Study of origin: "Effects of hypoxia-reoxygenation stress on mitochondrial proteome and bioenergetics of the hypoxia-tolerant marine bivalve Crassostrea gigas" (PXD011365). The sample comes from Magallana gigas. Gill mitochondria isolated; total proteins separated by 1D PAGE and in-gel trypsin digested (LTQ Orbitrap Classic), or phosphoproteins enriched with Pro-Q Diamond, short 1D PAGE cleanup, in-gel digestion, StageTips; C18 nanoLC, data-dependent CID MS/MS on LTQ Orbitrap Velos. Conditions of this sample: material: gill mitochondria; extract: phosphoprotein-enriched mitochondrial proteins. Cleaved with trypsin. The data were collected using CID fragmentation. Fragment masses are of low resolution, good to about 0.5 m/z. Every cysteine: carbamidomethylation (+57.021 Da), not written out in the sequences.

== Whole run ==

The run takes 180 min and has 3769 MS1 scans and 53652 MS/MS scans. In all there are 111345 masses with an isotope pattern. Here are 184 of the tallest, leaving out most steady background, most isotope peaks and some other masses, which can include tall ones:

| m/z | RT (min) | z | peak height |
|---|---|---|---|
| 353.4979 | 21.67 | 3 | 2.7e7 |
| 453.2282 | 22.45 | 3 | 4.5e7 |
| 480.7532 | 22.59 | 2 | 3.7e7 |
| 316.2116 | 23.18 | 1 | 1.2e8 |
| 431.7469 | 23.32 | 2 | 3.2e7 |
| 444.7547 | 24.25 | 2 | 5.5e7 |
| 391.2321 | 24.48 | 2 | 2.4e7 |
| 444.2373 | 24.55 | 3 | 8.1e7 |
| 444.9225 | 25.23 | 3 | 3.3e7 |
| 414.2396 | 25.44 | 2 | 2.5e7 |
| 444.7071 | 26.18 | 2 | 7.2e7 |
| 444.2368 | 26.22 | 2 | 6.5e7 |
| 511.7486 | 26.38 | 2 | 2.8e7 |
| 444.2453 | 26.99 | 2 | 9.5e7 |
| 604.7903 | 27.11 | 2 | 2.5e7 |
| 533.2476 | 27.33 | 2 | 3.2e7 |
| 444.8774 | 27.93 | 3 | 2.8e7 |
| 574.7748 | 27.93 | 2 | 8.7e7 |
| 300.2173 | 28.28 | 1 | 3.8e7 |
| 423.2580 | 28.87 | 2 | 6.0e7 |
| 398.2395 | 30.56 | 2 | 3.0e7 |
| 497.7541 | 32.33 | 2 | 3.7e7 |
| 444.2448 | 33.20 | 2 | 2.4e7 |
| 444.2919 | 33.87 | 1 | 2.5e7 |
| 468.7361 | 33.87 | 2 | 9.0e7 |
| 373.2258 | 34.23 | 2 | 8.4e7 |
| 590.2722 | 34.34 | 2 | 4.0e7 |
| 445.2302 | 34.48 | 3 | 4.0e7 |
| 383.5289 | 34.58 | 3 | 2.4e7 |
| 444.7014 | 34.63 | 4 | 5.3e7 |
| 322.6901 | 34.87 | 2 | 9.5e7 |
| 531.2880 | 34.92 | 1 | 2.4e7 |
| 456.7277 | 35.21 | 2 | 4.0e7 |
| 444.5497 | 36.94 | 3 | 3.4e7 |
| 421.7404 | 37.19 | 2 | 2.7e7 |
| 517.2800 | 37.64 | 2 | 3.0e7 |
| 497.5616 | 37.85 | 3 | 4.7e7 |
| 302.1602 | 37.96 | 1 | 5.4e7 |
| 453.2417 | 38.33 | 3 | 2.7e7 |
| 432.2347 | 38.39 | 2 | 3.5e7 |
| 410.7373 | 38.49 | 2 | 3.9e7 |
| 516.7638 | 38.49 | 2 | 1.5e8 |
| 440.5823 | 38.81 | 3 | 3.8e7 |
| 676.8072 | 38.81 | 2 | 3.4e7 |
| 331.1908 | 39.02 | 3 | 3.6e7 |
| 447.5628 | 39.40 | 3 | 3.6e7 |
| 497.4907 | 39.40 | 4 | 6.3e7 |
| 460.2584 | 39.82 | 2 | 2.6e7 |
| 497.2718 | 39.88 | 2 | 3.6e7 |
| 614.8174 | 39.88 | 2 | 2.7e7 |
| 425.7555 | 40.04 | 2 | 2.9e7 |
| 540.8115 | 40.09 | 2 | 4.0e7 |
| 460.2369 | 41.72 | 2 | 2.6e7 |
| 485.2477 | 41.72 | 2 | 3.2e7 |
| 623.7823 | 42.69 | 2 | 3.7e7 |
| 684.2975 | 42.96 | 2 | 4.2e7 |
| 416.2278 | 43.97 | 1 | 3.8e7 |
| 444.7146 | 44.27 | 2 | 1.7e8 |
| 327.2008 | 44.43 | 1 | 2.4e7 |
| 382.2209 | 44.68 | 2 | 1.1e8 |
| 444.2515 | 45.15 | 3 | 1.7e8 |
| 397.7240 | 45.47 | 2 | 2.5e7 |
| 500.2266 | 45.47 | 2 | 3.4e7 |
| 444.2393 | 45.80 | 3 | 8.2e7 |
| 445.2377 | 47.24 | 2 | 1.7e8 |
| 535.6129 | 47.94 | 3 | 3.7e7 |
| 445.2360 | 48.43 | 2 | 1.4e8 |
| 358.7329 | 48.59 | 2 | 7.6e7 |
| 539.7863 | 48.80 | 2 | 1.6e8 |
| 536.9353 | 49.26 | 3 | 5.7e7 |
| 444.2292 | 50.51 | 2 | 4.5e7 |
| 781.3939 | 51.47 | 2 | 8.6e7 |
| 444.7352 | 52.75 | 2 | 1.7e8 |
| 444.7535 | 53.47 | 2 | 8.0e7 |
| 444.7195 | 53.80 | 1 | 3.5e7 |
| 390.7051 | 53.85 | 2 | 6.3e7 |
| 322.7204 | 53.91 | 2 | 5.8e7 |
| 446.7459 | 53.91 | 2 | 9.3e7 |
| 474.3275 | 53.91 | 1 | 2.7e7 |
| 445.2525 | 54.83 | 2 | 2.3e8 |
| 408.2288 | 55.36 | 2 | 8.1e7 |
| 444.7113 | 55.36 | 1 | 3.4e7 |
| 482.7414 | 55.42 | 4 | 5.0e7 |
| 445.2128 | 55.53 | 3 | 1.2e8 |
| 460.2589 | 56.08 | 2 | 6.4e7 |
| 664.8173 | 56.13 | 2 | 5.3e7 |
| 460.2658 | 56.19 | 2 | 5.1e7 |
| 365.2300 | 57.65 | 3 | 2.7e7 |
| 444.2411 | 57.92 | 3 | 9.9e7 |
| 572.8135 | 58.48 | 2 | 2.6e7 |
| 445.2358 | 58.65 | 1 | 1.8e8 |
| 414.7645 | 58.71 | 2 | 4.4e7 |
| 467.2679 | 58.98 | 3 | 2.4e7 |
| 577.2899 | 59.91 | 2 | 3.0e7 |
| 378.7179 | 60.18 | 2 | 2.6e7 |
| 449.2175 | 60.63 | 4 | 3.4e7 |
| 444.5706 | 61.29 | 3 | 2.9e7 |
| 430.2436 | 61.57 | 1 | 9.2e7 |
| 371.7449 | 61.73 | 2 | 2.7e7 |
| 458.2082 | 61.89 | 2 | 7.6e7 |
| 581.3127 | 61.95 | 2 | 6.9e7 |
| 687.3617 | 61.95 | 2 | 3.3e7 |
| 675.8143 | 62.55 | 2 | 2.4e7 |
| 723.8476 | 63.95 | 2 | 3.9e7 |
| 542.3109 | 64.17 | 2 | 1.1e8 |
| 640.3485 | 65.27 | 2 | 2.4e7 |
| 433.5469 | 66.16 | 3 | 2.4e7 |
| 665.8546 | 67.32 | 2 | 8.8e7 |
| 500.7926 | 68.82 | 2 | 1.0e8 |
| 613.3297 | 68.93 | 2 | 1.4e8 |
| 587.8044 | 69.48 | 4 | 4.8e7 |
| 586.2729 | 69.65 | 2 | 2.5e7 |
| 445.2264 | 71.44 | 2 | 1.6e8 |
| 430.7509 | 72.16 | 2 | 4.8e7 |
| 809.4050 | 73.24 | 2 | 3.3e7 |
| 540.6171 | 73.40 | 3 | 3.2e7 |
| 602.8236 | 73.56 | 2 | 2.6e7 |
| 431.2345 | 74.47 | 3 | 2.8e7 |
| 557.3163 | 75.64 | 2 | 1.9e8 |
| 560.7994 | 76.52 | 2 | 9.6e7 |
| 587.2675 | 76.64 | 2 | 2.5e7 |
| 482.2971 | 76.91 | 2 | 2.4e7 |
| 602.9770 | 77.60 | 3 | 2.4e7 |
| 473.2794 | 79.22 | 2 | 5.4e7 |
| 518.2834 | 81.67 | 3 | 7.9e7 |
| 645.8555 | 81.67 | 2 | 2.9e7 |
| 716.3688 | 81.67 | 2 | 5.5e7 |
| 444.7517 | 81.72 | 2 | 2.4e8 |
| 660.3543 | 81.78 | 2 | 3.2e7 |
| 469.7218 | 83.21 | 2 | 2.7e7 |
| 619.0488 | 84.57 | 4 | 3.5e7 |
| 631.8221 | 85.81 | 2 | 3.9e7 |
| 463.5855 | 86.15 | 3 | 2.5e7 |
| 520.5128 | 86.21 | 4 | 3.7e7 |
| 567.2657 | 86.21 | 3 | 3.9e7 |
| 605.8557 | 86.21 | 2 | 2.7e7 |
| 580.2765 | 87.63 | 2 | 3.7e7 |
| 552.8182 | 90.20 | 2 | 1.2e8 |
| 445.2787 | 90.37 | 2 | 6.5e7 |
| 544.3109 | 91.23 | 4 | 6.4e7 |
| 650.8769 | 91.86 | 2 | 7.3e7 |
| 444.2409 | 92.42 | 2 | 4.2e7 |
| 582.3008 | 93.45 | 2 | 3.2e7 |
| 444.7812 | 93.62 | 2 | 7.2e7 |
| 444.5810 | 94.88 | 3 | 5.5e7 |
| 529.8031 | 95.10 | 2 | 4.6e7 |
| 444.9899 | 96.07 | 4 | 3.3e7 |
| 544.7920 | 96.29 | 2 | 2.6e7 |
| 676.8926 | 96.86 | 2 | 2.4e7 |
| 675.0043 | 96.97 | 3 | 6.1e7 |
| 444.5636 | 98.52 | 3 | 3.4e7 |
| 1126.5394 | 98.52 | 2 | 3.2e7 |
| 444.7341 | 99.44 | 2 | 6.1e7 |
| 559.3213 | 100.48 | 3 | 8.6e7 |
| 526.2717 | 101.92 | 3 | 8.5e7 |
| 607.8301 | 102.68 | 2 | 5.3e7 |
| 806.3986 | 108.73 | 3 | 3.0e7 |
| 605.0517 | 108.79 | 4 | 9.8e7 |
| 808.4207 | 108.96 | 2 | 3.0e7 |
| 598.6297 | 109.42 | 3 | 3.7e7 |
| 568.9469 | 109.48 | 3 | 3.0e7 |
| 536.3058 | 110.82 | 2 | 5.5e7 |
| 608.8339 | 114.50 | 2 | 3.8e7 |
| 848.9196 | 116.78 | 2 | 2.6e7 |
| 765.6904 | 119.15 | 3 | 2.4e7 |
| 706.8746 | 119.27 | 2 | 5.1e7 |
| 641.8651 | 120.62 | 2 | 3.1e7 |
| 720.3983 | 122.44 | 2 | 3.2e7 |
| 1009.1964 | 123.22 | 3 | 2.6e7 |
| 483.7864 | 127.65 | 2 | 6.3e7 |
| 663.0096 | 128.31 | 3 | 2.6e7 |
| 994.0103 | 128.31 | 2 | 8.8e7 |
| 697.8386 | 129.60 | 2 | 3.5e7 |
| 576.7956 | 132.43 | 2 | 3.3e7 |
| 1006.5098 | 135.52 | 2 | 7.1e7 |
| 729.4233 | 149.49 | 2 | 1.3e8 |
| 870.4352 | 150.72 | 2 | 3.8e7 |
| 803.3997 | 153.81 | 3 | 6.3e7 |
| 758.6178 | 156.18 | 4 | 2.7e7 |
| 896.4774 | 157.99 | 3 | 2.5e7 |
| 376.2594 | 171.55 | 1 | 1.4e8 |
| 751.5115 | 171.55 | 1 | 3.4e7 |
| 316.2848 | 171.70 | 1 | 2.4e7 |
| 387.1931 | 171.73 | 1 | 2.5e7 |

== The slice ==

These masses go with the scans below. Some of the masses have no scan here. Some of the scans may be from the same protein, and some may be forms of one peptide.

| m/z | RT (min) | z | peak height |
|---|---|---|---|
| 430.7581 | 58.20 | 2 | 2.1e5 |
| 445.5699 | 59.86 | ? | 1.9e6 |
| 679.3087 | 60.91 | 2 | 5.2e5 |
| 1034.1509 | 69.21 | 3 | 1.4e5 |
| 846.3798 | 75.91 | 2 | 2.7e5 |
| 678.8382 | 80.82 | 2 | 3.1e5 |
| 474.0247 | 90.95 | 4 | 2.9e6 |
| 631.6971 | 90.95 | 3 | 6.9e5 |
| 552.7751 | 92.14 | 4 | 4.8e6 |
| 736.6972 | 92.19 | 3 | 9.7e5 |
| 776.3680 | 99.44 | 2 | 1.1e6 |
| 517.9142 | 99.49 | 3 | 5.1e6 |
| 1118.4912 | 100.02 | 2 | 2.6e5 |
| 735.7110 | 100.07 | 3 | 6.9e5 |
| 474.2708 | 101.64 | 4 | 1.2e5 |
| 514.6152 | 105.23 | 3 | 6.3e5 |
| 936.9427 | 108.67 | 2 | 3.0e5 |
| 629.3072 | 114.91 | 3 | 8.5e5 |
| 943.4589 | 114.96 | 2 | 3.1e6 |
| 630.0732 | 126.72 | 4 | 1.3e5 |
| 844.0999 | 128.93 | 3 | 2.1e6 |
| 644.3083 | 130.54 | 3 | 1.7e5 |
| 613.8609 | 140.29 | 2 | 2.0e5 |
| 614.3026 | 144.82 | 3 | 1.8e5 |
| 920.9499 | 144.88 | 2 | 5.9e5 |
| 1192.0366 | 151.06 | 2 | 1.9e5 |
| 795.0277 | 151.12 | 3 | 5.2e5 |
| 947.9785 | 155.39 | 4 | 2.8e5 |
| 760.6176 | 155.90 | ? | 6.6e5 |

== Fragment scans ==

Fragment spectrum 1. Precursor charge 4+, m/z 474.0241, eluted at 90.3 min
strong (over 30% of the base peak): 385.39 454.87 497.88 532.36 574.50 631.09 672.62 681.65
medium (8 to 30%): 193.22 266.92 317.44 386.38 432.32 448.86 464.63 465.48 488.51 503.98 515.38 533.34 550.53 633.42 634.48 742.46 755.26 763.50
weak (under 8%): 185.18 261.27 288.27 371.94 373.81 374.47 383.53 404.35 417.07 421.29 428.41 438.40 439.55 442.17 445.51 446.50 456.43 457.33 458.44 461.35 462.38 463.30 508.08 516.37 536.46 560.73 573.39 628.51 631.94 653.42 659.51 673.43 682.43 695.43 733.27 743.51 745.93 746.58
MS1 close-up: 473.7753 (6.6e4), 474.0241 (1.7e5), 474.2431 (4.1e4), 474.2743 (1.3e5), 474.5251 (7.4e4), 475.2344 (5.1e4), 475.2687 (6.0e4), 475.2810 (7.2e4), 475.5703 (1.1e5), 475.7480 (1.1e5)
Peak labels: 288.27 is y2, 385.39 is y3, 193.22 is y3^2+, 532.36 is y4, 266.92 is y4^2+, 633.42 is y5, 317.44 is y5^2+, 574.50 is b10^2+, 631.09 is b11^2+, 681.65 is b12^2+, 454.87 is b12^3+, 755.26 is b13^2+, 503.98 is b13^3+, 515.38 is y4-NH3, 672.62 is b12-H2O^2+, 386.38 is y3 iso1, 516.37 is y4-NH3 iso1, 533.34 is y4 iso1
Matches:
#1 IIKPANHMIEITFPIR (99%)

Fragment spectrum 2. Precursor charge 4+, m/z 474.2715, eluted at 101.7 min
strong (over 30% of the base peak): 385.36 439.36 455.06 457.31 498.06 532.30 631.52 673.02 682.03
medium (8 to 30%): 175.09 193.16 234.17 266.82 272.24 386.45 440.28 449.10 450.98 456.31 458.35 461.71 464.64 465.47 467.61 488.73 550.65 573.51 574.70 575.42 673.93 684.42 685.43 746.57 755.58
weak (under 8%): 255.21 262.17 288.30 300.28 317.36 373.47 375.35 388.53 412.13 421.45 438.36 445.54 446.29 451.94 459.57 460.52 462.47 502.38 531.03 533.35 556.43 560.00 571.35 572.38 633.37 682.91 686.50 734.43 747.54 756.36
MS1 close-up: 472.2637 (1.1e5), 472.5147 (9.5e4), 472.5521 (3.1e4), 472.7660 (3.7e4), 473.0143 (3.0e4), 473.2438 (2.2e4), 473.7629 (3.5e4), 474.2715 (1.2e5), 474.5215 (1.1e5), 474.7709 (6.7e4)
Against scan 1, the neutral mass is about 0.99 Da heavier. Recurring here: that scan's b12^3+, b13^2+, y2, y3, y3^2+, y4, y4^2+ and y5.
Peak labels: 175.09 is y1, 288.30 is y2, 385.36 is y3, 193.16 is y3^2+, 532.30 is y4, 266.82 is y4^2+, 633.37 is y5, 574.70 is b10^2+, 631.52 is b11^2+, 682.03 is b12^2+, 455.06 is b12^3+, 755.58 is b13^2+, 673.02 is b12-H2O^2+, 746.57 is y6 or b13-H2O^2+, 386.45 is y3 iso1, 533.35 is y4 iso1
Matches:
#1 IIKPAN[+0.9840]HMIEITFPIR (90%)

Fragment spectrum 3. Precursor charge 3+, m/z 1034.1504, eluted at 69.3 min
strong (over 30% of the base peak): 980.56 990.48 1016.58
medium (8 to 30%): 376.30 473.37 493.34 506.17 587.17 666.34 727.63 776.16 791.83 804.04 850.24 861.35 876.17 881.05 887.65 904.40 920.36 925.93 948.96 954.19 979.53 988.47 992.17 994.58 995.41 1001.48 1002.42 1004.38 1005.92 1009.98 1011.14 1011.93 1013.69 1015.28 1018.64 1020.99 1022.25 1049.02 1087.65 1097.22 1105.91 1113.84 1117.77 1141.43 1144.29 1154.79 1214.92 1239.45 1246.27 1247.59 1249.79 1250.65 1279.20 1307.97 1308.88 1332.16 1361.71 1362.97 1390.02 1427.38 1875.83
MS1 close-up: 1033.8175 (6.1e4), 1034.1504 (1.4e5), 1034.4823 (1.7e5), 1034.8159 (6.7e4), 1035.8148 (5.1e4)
Peak labels: none made
Matches: unknown

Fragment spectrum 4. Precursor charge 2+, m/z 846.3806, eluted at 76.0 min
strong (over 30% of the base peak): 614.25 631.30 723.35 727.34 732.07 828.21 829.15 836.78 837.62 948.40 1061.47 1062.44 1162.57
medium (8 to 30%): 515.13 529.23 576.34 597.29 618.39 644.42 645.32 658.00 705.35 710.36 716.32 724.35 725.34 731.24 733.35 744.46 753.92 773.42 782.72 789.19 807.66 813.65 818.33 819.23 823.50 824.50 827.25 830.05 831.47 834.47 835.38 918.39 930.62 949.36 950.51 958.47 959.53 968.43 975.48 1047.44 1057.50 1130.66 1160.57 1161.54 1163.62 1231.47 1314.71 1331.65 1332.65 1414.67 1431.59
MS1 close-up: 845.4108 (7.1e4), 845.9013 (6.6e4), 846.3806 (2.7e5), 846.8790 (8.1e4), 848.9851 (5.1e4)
Peak labels: 576.34 is y5, 705.35 is y6, 834.47 is y7, 948.40 is y8, 1061.47 is y9, 1160.57 is y10, 1331.65 is y12, 732.07 is y13^2+, 631.30 is b6, 744.46 is b7, 1231.47 is b11, 1431.59 is b13, 515.13 is b5-NH3, 614.25 is b6-NH3, 727.34 is b7-NH3, 1414.67 is b13-NH3, 835.38 is y7 iso1, 949.36 is y8 iso1, 1062.44 is y9 iso1, 1332.65 is y12 iso1
Matches:
#1 DNMGNVLNEEDTVNK (99%)

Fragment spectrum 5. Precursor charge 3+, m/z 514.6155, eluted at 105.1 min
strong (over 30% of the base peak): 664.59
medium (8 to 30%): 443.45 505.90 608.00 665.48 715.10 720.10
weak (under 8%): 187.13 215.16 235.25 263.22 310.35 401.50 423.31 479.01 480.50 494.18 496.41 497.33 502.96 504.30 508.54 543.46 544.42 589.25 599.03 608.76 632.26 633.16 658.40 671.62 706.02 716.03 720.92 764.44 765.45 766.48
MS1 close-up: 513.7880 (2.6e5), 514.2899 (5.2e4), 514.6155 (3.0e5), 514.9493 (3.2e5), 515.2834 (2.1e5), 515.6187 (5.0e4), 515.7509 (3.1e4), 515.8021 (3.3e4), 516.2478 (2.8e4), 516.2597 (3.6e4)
Peak labels: 658.40 is y5, 479.01 is y9^2+, 543.46 is y10^2+, 608.00 is y11^2+, 664.59 is y12^2+, 715.10 is y13^2+, 215.16 is b2, 599.03 is y11-H2O^2+, 310.35 is b3-H2O, 187.13 is a2, 443.45 is y8^2+ or y12^3+
Matches:
#1 LTIEEAGGIFNIHK (99%)

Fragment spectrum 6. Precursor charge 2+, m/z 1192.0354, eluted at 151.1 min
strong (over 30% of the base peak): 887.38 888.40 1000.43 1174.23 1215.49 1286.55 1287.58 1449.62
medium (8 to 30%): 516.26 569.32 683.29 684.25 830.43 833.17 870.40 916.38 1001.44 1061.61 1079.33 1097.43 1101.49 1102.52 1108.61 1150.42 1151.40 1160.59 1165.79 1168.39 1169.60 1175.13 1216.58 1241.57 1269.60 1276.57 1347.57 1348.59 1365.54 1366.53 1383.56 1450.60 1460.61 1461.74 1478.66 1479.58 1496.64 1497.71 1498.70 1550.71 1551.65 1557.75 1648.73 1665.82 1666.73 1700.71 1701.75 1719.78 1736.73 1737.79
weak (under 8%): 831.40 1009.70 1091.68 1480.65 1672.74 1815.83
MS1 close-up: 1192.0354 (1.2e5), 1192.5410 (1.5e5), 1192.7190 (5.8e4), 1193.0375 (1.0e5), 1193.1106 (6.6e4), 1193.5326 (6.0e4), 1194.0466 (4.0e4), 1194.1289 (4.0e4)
Peak labels: 569.32 is y5, 683.29 is y6, 830.43 is y7, 887.38 is y8, 1000.43 is y9, 1101.49 is y10, 1215.49 is y11, 1286.55 is y12, 1449.62 is y13, 1550.71 is y14, 1665.82 is y15, 1736.73 is y16, 1097.43 is b9, 1168.39 is b10, 1383.56 is b12, 1496.64 is b13, 1700.71 is b15, 870.40 is y8-NH3, 1648.73 is y15-NH3, 1009.70 is y18-H2O^2+, 916.38 is b8-H2O, 1079.33 is b9-H2O, 1150.42 is b10-H2O, 1365.54 is b12-H2O, 1478.66 is b13-H2O, 1672.74 is a15, 684.25 is y6 iso1, 831.40 is y7 iso1, 888.40 is y8 iso1, 1001.44 is y9 iso1, 1102.52 is y10 iso1, 1151.40 is b10-H2O iso1, 1216.58 is y11 iso1, 1287.58 is y12 iso1, 1450.60 is y13 iso1, 1497.71 is b13 iso1, 1551.65 is y14 iso1, 1666.73 is y15 iso1, 1701.75 is b15 iso1, 1737.79 is y16 iso1
Matches:
#1 EMSWIADTYANTLGFNDINAH (99%)

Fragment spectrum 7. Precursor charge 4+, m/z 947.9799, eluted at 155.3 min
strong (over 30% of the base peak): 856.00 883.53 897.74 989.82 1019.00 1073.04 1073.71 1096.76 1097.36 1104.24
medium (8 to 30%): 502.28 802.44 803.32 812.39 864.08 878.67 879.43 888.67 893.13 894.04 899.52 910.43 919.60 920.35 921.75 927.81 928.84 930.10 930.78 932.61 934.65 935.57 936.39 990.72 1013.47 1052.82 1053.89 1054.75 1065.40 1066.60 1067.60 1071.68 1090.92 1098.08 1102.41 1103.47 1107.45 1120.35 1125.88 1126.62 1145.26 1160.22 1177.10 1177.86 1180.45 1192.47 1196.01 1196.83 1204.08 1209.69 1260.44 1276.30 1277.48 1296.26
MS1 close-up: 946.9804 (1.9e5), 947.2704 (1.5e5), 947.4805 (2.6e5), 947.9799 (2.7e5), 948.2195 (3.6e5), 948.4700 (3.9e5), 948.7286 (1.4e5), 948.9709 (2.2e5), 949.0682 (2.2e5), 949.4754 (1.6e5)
Peak labels: none made
Matches: no reliable match

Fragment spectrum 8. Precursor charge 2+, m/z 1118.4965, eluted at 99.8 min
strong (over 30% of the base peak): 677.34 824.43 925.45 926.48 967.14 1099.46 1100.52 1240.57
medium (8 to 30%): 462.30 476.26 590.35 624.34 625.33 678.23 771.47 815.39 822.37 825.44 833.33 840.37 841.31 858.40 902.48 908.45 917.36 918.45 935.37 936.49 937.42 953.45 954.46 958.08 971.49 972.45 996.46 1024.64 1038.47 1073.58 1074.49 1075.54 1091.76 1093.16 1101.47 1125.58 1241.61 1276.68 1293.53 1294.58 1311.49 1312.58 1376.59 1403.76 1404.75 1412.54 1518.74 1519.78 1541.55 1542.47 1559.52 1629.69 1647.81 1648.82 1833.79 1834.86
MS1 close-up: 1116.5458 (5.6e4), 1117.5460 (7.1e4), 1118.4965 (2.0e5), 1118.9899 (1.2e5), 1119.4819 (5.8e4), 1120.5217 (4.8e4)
Peak labels: 462.30 is y4, 590.35 is y5, 677.34 is y6, 824.43 is y7, 925.45 is y8, 1038.47 is y9, 1125.58 is y10, 1240.57 is y11, 1403.76 is y12, 1518.74 is y13, 1647.81 is y14, 1833.79 is y16, 917.36 is y16^2+, 967.14 is y17^2+, 1024.64 is y18^2+, 833.33 is b8, 996.46 is b9, 1311.49 is b12, 1412.54 is b13, 1559.52 is b14, 1629.69 is y14-H2O, 1293.53 is b12-H2O, 1541.55 is b14-H2O, 815.39 is b8-H2O or y14-H2O^2+, 908.45 is y8-NH3 or y16-H2O^2+, 678.23 is y6 iso1, 825.44 is y7 iso1, 926.48 is y8 iso1, 1241.61 is y11 iso1, 1294.58 is b12-H2O iso1, 1312.58 is b12 iso1, 1404.75 is y12 iso1, 1519.78 is y13 iso1, 1542.47 is b14-H2O iso1, 1648.82 is y14 iso1, 1834.86 is y16 iso1
Matches:
#1 STDVGEEDYDSLTFSQTVDK (99%)

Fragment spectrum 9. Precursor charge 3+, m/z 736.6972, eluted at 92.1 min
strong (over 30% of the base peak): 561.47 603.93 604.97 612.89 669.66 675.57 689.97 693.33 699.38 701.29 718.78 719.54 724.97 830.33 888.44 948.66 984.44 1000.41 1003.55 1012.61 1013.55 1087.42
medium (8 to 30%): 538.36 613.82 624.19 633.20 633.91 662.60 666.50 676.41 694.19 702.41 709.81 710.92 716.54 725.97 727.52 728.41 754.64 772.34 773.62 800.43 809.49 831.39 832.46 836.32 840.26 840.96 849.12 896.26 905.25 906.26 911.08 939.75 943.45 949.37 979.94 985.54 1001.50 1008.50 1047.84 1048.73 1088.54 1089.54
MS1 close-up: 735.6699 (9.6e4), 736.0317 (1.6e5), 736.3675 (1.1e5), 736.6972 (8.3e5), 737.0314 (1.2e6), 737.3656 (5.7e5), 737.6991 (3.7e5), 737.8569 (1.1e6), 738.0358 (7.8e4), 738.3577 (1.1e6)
Peak labels: 701.29 is y5, 830.33 is y6, 943.45 is y7, 1000.41 is y8, 1087.42 is y9, 612.89 is y10^2+, 718.78 is y12^2+, 948.66 is y16^2+, 1012.61 is y18^2+, 675.57 is y18^3+, 772.34 is b8, 561.47 is b11^2+, 604.97 is b12^2+, 689.97 is b14^2+, 754.64 is b15^2+, 603.93 is y15^3+ or y10-H2O^2+, 984.44 is b10 or y17^2+, 702.41 is y5 iso1, 831.39 is y6 iso1, 1001.50 is y8 iso1, 1088.54 is y9 iso1
Matches:
#1 IAGASEKDIVHSGLEYTMMR (99%)

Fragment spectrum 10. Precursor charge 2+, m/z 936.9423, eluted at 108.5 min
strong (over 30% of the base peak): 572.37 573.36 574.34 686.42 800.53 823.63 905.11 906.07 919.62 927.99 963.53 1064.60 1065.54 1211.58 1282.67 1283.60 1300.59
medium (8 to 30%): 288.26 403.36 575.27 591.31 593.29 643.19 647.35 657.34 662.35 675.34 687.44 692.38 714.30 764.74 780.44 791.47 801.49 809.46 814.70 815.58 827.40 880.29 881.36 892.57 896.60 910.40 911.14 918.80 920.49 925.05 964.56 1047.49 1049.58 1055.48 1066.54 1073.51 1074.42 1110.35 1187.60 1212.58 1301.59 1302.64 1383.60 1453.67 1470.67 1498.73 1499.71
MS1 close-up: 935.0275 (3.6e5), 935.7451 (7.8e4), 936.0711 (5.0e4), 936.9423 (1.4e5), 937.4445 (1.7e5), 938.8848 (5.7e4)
Peak labels: 288.26 is y2, 403.36 is y3, 573.36 is y5, 686.42 is y6, 800.53 is y7, 963.53 is y8, 1064.60 is y9, 1211.58 is y10, 1282.67 is y11, 1383.60 is y12, 692.38 is y12^2+, 1498.73 is y13, 823.63 is y14^2+, 591.31 is b5, 662.35 is b6, 809.46 is b7, 910.40 is b8, 1073.51 is b9, 1187.60 is b10, 1300.59 is b11, 1470.67 is b13, 1055.48 is b9-H2O, 1453.67 is b13-NH3, 927.99 is precursor-H2O^2+, 574.34 is y5 iso1, 687.44 is y6 iso1, 801.49 is y7 iso1, 964.56 is y8 iso1, 1074.42 is b9 iso1, 1212.58 is y10 iso1, 1283.60 is y11 iso1, 1301.59 is b11 iso1, 1499.71 is y13 iso1
Matches:
#1 NIM[+15.9949]DTAM[+15.9949]TYNLGLDLR (99%)

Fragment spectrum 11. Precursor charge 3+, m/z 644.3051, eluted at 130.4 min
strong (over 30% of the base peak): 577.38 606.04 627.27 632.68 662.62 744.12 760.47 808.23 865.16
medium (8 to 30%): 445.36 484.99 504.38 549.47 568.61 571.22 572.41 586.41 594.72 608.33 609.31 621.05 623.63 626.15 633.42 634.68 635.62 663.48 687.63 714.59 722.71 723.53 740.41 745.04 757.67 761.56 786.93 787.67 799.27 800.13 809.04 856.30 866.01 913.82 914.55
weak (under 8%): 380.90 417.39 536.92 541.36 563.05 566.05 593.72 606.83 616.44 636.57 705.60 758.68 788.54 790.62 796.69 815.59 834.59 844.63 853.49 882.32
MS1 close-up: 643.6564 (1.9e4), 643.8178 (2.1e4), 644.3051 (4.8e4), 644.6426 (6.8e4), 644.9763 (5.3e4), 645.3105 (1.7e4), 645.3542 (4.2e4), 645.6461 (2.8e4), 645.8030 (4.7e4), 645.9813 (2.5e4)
Peak labels: 417.39 is y3, 504.38 is y4, 632.68 is y5, 760.47 is y6, 380.90 is y6^2+, 549.47 is y9^2+, 606.04 is y10^2+, 662.62 is y11^2+, 744.12 is y12^2+, 808.23 is y13^2+, 865.16 is y14^2+, 445.36 is b4, 608.33 is b5, 834.59 is b7, 536.92 is b9^2+, 586.41 is b10^2+, 714.59 is b12^2+, 577.38 is b10-H2O^2+, 761.56 is y6 iso1
Matches:
#1 DSNQYLLESVQQSLER and a sodium ion in place of a proton (+21.982 Da), position not fixed by the fragments (90%)

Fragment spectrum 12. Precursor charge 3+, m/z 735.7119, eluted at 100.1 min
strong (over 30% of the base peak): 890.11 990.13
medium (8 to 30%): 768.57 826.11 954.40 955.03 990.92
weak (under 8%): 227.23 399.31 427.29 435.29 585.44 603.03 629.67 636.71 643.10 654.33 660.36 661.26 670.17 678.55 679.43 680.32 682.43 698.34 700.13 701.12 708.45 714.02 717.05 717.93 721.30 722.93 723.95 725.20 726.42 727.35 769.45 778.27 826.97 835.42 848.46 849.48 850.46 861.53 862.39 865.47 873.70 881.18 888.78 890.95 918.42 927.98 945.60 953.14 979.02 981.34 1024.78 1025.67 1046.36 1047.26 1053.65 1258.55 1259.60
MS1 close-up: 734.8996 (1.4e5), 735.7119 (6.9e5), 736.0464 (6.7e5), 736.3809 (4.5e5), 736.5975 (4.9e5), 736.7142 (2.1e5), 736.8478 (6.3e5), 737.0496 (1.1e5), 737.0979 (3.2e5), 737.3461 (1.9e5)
Peak labels: 768.57 is y14^2+, 826.11 is y15^2+, 861.53 is y16^2+, 890.11 is y17^2+, 954.40 is y18^2+, 990.13 is y19^2+, 1046.36 is y20^2+, 698.34 is y20^3+, 670.17 is b7, 945.60 is y18-H2O^2+
Matches:
#1 IIAEGAN[+0.9840]GPTTMGADKIFLER (90%)

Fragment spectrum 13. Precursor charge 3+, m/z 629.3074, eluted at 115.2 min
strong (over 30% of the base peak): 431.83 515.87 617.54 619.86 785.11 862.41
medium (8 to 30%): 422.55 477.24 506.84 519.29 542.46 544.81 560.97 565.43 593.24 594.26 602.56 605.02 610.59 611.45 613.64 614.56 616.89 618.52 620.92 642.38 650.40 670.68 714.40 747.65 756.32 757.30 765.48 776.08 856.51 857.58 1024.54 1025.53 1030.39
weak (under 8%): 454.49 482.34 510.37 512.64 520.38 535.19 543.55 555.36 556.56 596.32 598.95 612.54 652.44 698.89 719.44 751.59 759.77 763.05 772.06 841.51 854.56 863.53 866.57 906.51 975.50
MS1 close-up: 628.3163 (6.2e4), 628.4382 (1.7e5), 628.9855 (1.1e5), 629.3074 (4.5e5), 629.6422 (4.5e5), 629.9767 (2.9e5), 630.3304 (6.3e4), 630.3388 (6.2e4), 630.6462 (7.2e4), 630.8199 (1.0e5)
Peak labels: 519.29 is y5, 650.40 is y6, 765.48 is y7, 862.41 is y8, 431.83 is y8^2+, 1030.39 is y10, 515.87 is y10^2+, 565.43 is y11^2+, 756.32 is y15^2+, 785.11 is y16^2+, 841.51 is y17^2+, 642.38 is b7, 856.51 is b9, 477.24 is b10^2+, 1024.54 is b11, 698.89 is y14-H2O^2+, 857.58 is b9 iso1, 863.53 is y8 iso1, 1025.53 is b11 iso1
Matches:
#1 GFIGPGIDVPAPDMGTGER (99%)

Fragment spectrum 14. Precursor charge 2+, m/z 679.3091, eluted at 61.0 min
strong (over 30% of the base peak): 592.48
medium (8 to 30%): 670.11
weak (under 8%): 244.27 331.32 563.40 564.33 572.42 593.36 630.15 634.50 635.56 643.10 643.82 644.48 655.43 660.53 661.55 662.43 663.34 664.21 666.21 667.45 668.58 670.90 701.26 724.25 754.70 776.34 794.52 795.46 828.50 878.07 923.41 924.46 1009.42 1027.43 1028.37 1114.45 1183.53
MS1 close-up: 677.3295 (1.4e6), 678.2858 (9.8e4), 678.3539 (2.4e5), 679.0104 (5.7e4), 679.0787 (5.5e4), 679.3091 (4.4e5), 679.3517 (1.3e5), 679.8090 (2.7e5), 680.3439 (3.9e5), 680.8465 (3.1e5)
Peak labels: 331.32 is y3, 794.52 is y7, 923.41 is y8, 592.48 is y10^2+, 1027.43 is b9, 670.11 is precursor-H2O^2+, 795.46 is y7 iso1, 924.46 is y8 iso1, 1028.37 is b9 iso1
Matches:
#1 SSPYECGFVSPK (99%)

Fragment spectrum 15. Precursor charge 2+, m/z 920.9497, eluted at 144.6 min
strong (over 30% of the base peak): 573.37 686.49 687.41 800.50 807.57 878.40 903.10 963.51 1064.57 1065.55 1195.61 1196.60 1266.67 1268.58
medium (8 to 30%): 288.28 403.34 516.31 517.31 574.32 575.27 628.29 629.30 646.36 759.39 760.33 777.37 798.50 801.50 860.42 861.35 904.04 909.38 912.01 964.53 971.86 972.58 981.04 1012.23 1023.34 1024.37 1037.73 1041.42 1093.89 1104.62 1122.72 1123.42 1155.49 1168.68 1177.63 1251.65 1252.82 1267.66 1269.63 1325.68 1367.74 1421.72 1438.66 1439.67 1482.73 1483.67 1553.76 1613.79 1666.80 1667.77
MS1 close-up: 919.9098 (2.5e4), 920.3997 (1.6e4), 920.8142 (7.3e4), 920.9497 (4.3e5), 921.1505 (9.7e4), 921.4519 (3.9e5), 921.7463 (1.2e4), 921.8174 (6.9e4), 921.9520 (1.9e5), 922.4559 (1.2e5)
Compared with scan 10, the neutral mass is about 31.99 Da lighter. The peaks in common include that scan's y2, y3, y5, y6, y7, y8 and y9. Shifted by that mass: scan 10's b7 to 777.37, b8 to 878.40, b9 to 1041.42, b10 to 1155.49, b11 to 1268.58.
Peak labels: 288.28 is y2, 403.34 is y3, 516.31 is y4, 573.37 is y5, 686.49 is y6, 800.50 is y7, 963.51 is y8, 1064.57 is y9, 1195.61 is y10, 1266.67 is y11, 1367.74 is y12, 1482.73 is y13, 1613.79 is y14, 807.57 is y14^2+, 575.27 is b5, 646.36 is b6, 777.37 is b7, 878.40 is b8, 1041.42 is b9, 1155.49 is b10, 1268.58 is b11, 1325.68 is b12, 1438.66 is b13, 1553.76 is b14, 1666.80 is b15, 1177.63 is y10-H2O, 628.29 is b6-H2O, 629.30 is b6-NH3, 759.39 is b7-H2O, 760.33 is b7-NH3, 860.42 is b8-H2O, 1251.65 is b11-NH3, 1421.72 is b13-NH3, 912.01 is precursor-H2O^2+, 574.32 is y5 iso1, 801.50 is y7 iso1, 964.53 is y8 iso1, 1065.55 is y9 iso1, 1196.60 is y10 iso1, 1252.82 is b11-NH3 iso1, 1267.66 is y11 iso1, 1269.63 is b11 iso1, 1439.67 is b13 iso1, 1483.67 is y13 iso1, 1667.77 is b15 iso1
Matches:
#1 NIMDTAMTYNLGLDLR (99%)

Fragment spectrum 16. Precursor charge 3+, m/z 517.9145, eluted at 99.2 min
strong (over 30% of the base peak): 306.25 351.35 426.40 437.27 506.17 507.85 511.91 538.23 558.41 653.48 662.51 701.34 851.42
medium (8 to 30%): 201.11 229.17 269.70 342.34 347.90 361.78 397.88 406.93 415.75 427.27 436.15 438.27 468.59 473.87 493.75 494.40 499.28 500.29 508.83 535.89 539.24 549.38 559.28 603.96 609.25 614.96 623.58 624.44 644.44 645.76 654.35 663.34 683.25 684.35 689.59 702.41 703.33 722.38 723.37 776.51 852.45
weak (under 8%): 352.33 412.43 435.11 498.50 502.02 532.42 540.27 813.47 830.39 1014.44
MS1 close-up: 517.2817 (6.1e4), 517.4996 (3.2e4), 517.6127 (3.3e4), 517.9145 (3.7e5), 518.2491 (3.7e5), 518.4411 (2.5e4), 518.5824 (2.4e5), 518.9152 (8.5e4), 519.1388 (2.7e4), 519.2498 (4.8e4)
Relative to scan 9, this peptide measures about 656.35 Da lighter. The peaks in common include scan 9's y5 and y6. Moved by the same mass, divided by the ion's charge: scan 9's b14^2+ to 361.78 (b7^2+ here), b15^2+ to 426.40 (b8^2+ here).
Peak labels: 306.25 is y2, 437.27 is y3, 538.23 is y4, 269.70 is y4^2+, 701.34 is y5, 351.35 is y5^2+, 830.39 is y6, 415.75 is y6^2+, 662.51 is y11^2+, 229.17 is b2, 609.25 is b6, 722.38 is b7, 361.78 is b7^2+, 851.42 is b8, 426.40 is b8^2+, 1014.44 is b9, 507.85 is b9^2+, 558.41 is b10^2+, 689.59 is b12^2+, 603.96 is y10-H2O^2+, 549.38 is b10-H2O^2+, 614.96 is b11-H2O^2+, 201.11 is a2, 511.91 is precursor-H2O^3+, 438.27 is y3 iso1, 539.24 is y4 iso1, 702.41 is y5 iso1, 723.37 is b7 iso1, 852.45 is b8 iso1
Matches:
#1 DIVHSGLEYTMMR (99%)

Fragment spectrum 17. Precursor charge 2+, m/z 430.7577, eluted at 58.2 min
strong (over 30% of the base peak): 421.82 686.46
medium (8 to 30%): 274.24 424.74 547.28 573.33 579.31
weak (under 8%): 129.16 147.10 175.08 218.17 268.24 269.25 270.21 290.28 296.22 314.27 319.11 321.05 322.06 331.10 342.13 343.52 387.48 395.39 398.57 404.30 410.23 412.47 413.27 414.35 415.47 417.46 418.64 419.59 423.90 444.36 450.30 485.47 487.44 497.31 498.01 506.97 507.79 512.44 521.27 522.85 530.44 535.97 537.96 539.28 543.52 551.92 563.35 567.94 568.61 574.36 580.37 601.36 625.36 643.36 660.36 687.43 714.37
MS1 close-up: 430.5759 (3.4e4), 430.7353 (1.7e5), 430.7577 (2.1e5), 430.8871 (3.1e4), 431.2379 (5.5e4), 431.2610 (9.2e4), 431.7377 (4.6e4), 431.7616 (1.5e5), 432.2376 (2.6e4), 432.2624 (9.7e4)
Peak labels: 218.17 is y2, 444.36 is y4, 573.33 is y5, 686.46 is y6, 175.08 is b2, 643.36 is b6, 714.37 is b7, 314.27 is y3-NH3, 270.21 is b3-H2O, 421.82 is precursor-H2O^2+, 574.36 is y5 iso1, 687.43 is y6 iso1
Matches:
#1 SSLEILAK (99%)

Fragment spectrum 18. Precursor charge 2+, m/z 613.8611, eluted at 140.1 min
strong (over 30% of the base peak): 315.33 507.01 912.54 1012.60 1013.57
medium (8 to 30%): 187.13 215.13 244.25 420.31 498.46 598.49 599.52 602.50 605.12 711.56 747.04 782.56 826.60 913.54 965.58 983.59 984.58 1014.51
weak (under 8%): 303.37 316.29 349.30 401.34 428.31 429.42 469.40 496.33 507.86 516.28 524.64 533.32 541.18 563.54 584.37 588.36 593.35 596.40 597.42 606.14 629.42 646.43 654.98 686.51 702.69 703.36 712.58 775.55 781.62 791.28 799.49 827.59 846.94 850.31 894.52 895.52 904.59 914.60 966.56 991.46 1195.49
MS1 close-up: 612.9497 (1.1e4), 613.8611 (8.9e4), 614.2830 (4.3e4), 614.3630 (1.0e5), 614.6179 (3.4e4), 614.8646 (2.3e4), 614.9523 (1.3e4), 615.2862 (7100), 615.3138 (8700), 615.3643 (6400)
Peak labels: 244.25 is y2, 315.33 is y3, 428.31 is y4, 598.49 is y6, 711.56 is y7, 826.60 is y8, 1012.60 is y9, 507.01 is y9^2+, 563.54 is y10^2+, 215.13 is b2, 401.34 is b3, 516.28 is b4, 629.42 is b5, 686.51 is b6, 799.49 is b7, 912.54 is b8, 983.59 is b9, 781.62 is b7-H2O, 894.52 is b8-H2O, 965.58 is b9-H2O, 187.13 is a2, 605.12 is precursor-H2O^2+, 599.52 is y6 iso1, 712.58 is y7 iso1, 827.59 is y8 iso1, 895.52 is b8-H2O iso1, 913.54 is b8 iso1, 966.56 is b9-H2O iso1, 984.58 is b9 iso1, 1013.57 is y9 iso1
Matches:
#1 TIWDLGLLAPK (99%)

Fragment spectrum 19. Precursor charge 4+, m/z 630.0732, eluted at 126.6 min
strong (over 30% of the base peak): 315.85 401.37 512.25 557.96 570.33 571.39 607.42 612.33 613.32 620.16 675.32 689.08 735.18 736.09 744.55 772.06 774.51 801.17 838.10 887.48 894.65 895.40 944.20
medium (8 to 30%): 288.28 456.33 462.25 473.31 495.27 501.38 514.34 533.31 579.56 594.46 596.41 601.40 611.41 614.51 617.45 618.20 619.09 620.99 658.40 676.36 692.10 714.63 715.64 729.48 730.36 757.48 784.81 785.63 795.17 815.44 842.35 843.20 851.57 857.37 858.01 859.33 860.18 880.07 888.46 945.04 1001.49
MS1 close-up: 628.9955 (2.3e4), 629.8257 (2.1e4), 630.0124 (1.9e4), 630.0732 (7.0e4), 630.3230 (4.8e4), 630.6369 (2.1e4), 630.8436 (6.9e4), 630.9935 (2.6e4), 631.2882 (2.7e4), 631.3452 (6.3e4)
Peak labels: 462.25 is y4, 533.31 is y5, 315.85 is y6^2+, 729.48 is y7, 288.28 is b5^2+, 579.56 is b11^2+, 838.10 is b15^2+, 894.65 is b16^2+, 944.20 is b17^2+, 842.35 is y8 or b8-H2O
Matches:
#1 AKPYDGDLLLAECDILVPAASER as its M+1 isotope (99%)

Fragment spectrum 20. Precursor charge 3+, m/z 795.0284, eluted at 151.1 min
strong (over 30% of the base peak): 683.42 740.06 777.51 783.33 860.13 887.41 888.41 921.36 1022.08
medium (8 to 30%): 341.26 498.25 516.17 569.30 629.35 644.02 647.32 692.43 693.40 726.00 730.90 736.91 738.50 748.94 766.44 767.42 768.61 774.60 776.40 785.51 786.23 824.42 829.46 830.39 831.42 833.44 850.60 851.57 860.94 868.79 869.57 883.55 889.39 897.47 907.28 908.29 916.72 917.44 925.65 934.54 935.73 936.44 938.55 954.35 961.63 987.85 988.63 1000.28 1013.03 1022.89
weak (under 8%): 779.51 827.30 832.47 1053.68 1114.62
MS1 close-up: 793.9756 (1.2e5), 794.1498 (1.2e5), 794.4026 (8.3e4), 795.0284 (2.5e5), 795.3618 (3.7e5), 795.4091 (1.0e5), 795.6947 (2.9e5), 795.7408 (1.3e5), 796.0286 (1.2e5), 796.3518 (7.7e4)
The same neutral mass as scan 6, at another charge and at about the same time. Shared peaks include that scan's y5, y6, y7 and y8.
Peak labels: 341.26 is y3, 569.30 is y5, 683.42 is y6, 830.39 is y7, 887.41 is y8, 644.02 is y12^2+, 925.65 is y17^2+, 647.32 is b5, 934.54 is b8, 692.43 is b12^2+, 748.94 is b13^2+, 777.51 is b14^2+, 908.29 is b16^2+, 1022.08 is b18^2+, 1114.62 is b20^2+, 860.13 is y16-H2O^2+, 516.17 is b4-H2O, 629.35 is b5-H2O, 740.06 is b13-H2O^2+, 833.44 is b7 or y15^2+, 831.42 is y7 iso1, 888.41 is y8 iso1
Matches:
#1 EMSWIADTYANTLGFNDINAH (99%)

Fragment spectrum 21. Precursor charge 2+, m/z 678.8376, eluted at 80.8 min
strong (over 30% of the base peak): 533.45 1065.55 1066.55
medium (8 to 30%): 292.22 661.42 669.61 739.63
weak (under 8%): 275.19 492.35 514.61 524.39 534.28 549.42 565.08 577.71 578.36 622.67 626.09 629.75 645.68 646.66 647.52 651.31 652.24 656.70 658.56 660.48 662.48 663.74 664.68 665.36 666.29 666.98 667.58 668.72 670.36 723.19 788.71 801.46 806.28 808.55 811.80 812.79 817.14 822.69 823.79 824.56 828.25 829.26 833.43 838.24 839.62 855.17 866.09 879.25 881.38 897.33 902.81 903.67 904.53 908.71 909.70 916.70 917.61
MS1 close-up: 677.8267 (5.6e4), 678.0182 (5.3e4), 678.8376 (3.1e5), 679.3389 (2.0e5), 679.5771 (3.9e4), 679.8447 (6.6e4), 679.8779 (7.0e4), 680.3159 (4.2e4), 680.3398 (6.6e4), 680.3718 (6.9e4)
Peak labels: 492.35 is y4, 549.42 is y5, 824.56 is y7, 1065.55 is y10, 292.22 is b2, 661.42 is b6, 808.55 is b7, 275.19 is b2-NH3, 533.45 is b5 or y10^2+, 669.61 is precursor-H2O^2+, 662.48 is b6 iso1, 1066.55 is y10 iso1
Matches:
#1 YQPGSQFGAFVR (90%)

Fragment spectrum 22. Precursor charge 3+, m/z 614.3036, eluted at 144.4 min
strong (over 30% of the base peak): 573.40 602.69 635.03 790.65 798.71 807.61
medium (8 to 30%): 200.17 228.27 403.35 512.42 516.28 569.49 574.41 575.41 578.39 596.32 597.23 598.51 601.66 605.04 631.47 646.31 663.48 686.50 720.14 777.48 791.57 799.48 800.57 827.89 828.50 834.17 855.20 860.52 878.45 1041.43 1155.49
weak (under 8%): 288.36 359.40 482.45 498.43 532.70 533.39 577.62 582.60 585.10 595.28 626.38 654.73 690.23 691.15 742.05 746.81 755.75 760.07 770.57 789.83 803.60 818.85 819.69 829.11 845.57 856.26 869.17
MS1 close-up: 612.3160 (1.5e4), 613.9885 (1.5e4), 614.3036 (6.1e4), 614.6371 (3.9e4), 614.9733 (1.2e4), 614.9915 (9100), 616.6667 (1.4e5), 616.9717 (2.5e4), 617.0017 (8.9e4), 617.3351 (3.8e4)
Same neutral mass as scan 15, in a different charge state and at about the same time. Shared peaks include scan 15's b10, y2, y3, y4, y5, y6, y7 and y14^2+.
Peak labels: 288.36 is y2, 403.35 is y3, 516.28 is y4, 573.40 is y5, 686.50 is y6, 800.57 is y7, 482.45 is y8^2+, 598.51 is y10^2+, 742.05 is y13^2+, 807.61 is y14^2+, 228.27 is b2, 646.31 is b6, 878.45 is b8, 1041.43 is b9, 1155.49 is b10, 578.39 is b10^2+, 635.03 is b11^2+, 663.48 is b12^2+, 720.14 is b13^2+, 834.17 is b15^2+, 498.43 is y4-H2O, 855.20 is y15-H2O^2+, 512.42 is b9-H2O^2+, 569.49 is b10-H2O^2+, 200.17 is a2, 777.48 is b7 or b14^2+, 574.41 is y5 iso1
Matches:
#1 NIMDTAMTYNLGLDLR (99%)

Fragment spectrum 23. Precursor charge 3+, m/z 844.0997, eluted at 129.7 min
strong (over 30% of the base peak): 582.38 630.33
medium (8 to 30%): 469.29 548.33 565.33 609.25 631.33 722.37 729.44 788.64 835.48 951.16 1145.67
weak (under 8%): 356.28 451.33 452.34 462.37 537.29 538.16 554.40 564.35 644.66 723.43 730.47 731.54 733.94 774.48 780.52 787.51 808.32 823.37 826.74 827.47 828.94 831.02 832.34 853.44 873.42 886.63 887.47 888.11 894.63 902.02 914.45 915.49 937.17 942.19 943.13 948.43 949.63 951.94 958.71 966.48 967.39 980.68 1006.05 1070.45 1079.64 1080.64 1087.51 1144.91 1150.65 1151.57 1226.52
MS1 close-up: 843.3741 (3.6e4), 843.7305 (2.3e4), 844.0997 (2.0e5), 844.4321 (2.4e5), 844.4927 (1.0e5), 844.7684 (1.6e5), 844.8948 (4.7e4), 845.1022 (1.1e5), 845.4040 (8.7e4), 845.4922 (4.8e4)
Peak labels: 462.37 is y4, 630.33 is y6, 729.44 is y7, 828.94 is y15^2+, 788.64 is b14^2+, 951.16 is b17^2+, 631.33 is y6 iso1, 730.47 is y7 iso1
Matches:
#1 AKPYD[+14.0157]GDLLLAECDILVPAASER (15%)
#2 AKPYDGD[+14.0157]LLLAECDILVPAASER (10%)
#3 AKPYDGDLLLAECD[+14.0157]ILVPAASER (5%)
#4 none of these (70%)
Too few site-determining ions to place the modification firmly.

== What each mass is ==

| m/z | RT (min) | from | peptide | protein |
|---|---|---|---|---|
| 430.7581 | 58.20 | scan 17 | SSLEILAK | Caffeoyl-CoA O-methyltransferase (A0A8W8I1H5) |
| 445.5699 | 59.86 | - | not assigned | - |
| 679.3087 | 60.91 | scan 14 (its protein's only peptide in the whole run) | SSPYECGFVSPK | NADH-ubiquinone oxidoreductase chain 3 (Q9T7K2) (rests on one peptide) |
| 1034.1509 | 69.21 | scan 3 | not assigned | - |
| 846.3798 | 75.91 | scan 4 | DNMGNVLNEEDTVNK | GEM-interacting protein (K1Q9R3) |
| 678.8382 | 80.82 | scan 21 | YQPGSQFGAFVR | GEM-interacting protein (K1Q9R3) |
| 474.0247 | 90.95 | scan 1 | IIKPANHMIEITFPIR | glutamate dehydrogenase [NAD(P)(+)] (K1QRQ2) |
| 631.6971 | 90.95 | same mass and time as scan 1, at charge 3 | IIKPANHMIEITFPIR | glutamate dehydrogenase [NAD(P)(+)] (K1QRQ2) |
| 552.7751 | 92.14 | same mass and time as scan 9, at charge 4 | IAGASEKDIVHSGLEYTMMR | glutamate dehydrogenase [NAD(P)(+)] (K1QRQ2) |
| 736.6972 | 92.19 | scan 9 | IAGASEKDIVHSGLEYTMMR | glutamate dehydrogenase [NAD(P)(+)] (K1QRQ2) |
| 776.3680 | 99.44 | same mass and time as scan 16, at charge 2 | DIVHSGLEYTMMR | glutamate dehydrogenase [NAD(P)(+)] (K1QRQ2) |
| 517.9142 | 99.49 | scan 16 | DIVHSGLEYTMMR | glutamate dehydrogenase [NAD(P)(+)] (K1QRQ2) |
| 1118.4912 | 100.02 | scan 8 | STDVGEEDYDSLTFSQTVDK | glutamate dehydrogenase [NAD(P)(+)] (K1QRQ2) |
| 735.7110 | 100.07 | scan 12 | IIAEGAN[+0.9840]GPTTMGADKIFLER | glutamate dehydrogenase [NAD(P)(+)] (K1QRQ2) |
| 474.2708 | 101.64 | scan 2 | IIKPAN[+0.9840]HMIEITFPIR | glutamate dehydrogenase [NAD(P)(+)] (K1QRQ2) |
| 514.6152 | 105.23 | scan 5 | LTIEEAGGIFNIHK | Eukaryotic translation initiation factor 2 subunit 1 (A0A8W8JPT7) |
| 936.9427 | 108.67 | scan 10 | NIM[+15.9949]DTAM[+15.9949]TYNLGLDLR | glutamate dehydrogenase [NAD(P)(+)] (K1QRQ2) |
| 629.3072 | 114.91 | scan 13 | GFIGPGIDVPAPDMGTGER | glutamate dehydrogenase [NAD(P)(+)] (K1QRQ2) |
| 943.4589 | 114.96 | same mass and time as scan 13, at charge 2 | GFIGPGIDVPAPDMGTGER | glutamate dehydrogenase [NAD(P)(+)] (K1QRQ2) |
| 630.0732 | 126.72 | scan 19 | AKPYDGDLLLAECDILVPAASER as its M+1 isotope | glutamate dehydrogenase [NAD(P)(+)] (K1QRQ2) |
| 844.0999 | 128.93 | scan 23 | AKPYD[+14.0157]GDLLLAECDILVPAASER (only a guess) | glutamate dehydrogenase [NAD(P)(+)] (K1QRQ2), if the peptide is right |
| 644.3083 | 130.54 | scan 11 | DSNQYLLESVQQSLER with a sodium ion in place of a proton (+21.982 Da) (unlocalised) | glutamate dehydrogenase [NAD(P)(+)] (K1QRQ2) |
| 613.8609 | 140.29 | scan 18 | TIWDLGLLAPK | Caffeoyl-CoA O-methyltransferase (A0A8W8I1H5) |
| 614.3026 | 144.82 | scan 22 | NIMDTAMTYNLGLDLR | glutamate dehydrogenase [NAD(P)(+)] (K1QRQ2) |
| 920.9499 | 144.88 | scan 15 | NIMDTAMTYNLGLDLR | glutamate dehydrogenase [NAD(P)(+)] (K1QRQ2) |
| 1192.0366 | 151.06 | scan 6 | EMSWIADTYANTLGFNDINAH | glutamate dehydrogenase [NAD(P)(+)] (K1QRQ2) |
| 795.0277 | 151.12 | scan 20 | EMSWIADTYANTLGFNDINAH | glutamate dehydrogenase [NAD(P)(+)] (K1QRQ2) |
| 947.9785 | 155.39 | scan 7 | not assigned | - |
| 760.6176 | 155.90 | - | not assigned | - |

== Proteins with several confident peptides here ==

- Scans 1, 2, 6, 8, 9, 10, 11, 12, 13, 15, 16, 19, 20 and 22: 10 peptides of glutamate dehydrogenase [NAD(P)(+)] (CGI_10017227, K1QRQ2, Magallana gigas). These scans cover residues 36-55, 91-106, 196-235, 347-369, 383-403, 444-459, 481-500 and 504-519 of its 542 residues. Scan 23 may belong here too.
- Scans 4 and 21: 2 peptides of GEM-interacting protein (CGI_10014639, K1Q9R3, Magallana gigas). These scans cover residues 565-576 and 813-827 of its 1975 residues.
- Scans 17 and 18: 2 peptides of Caffeoyl-CoA O-methyltransferase (A0A8W8I1H5, Magallana gigas). These scans cover residues 171-178 and 201-211 of its 276 residues.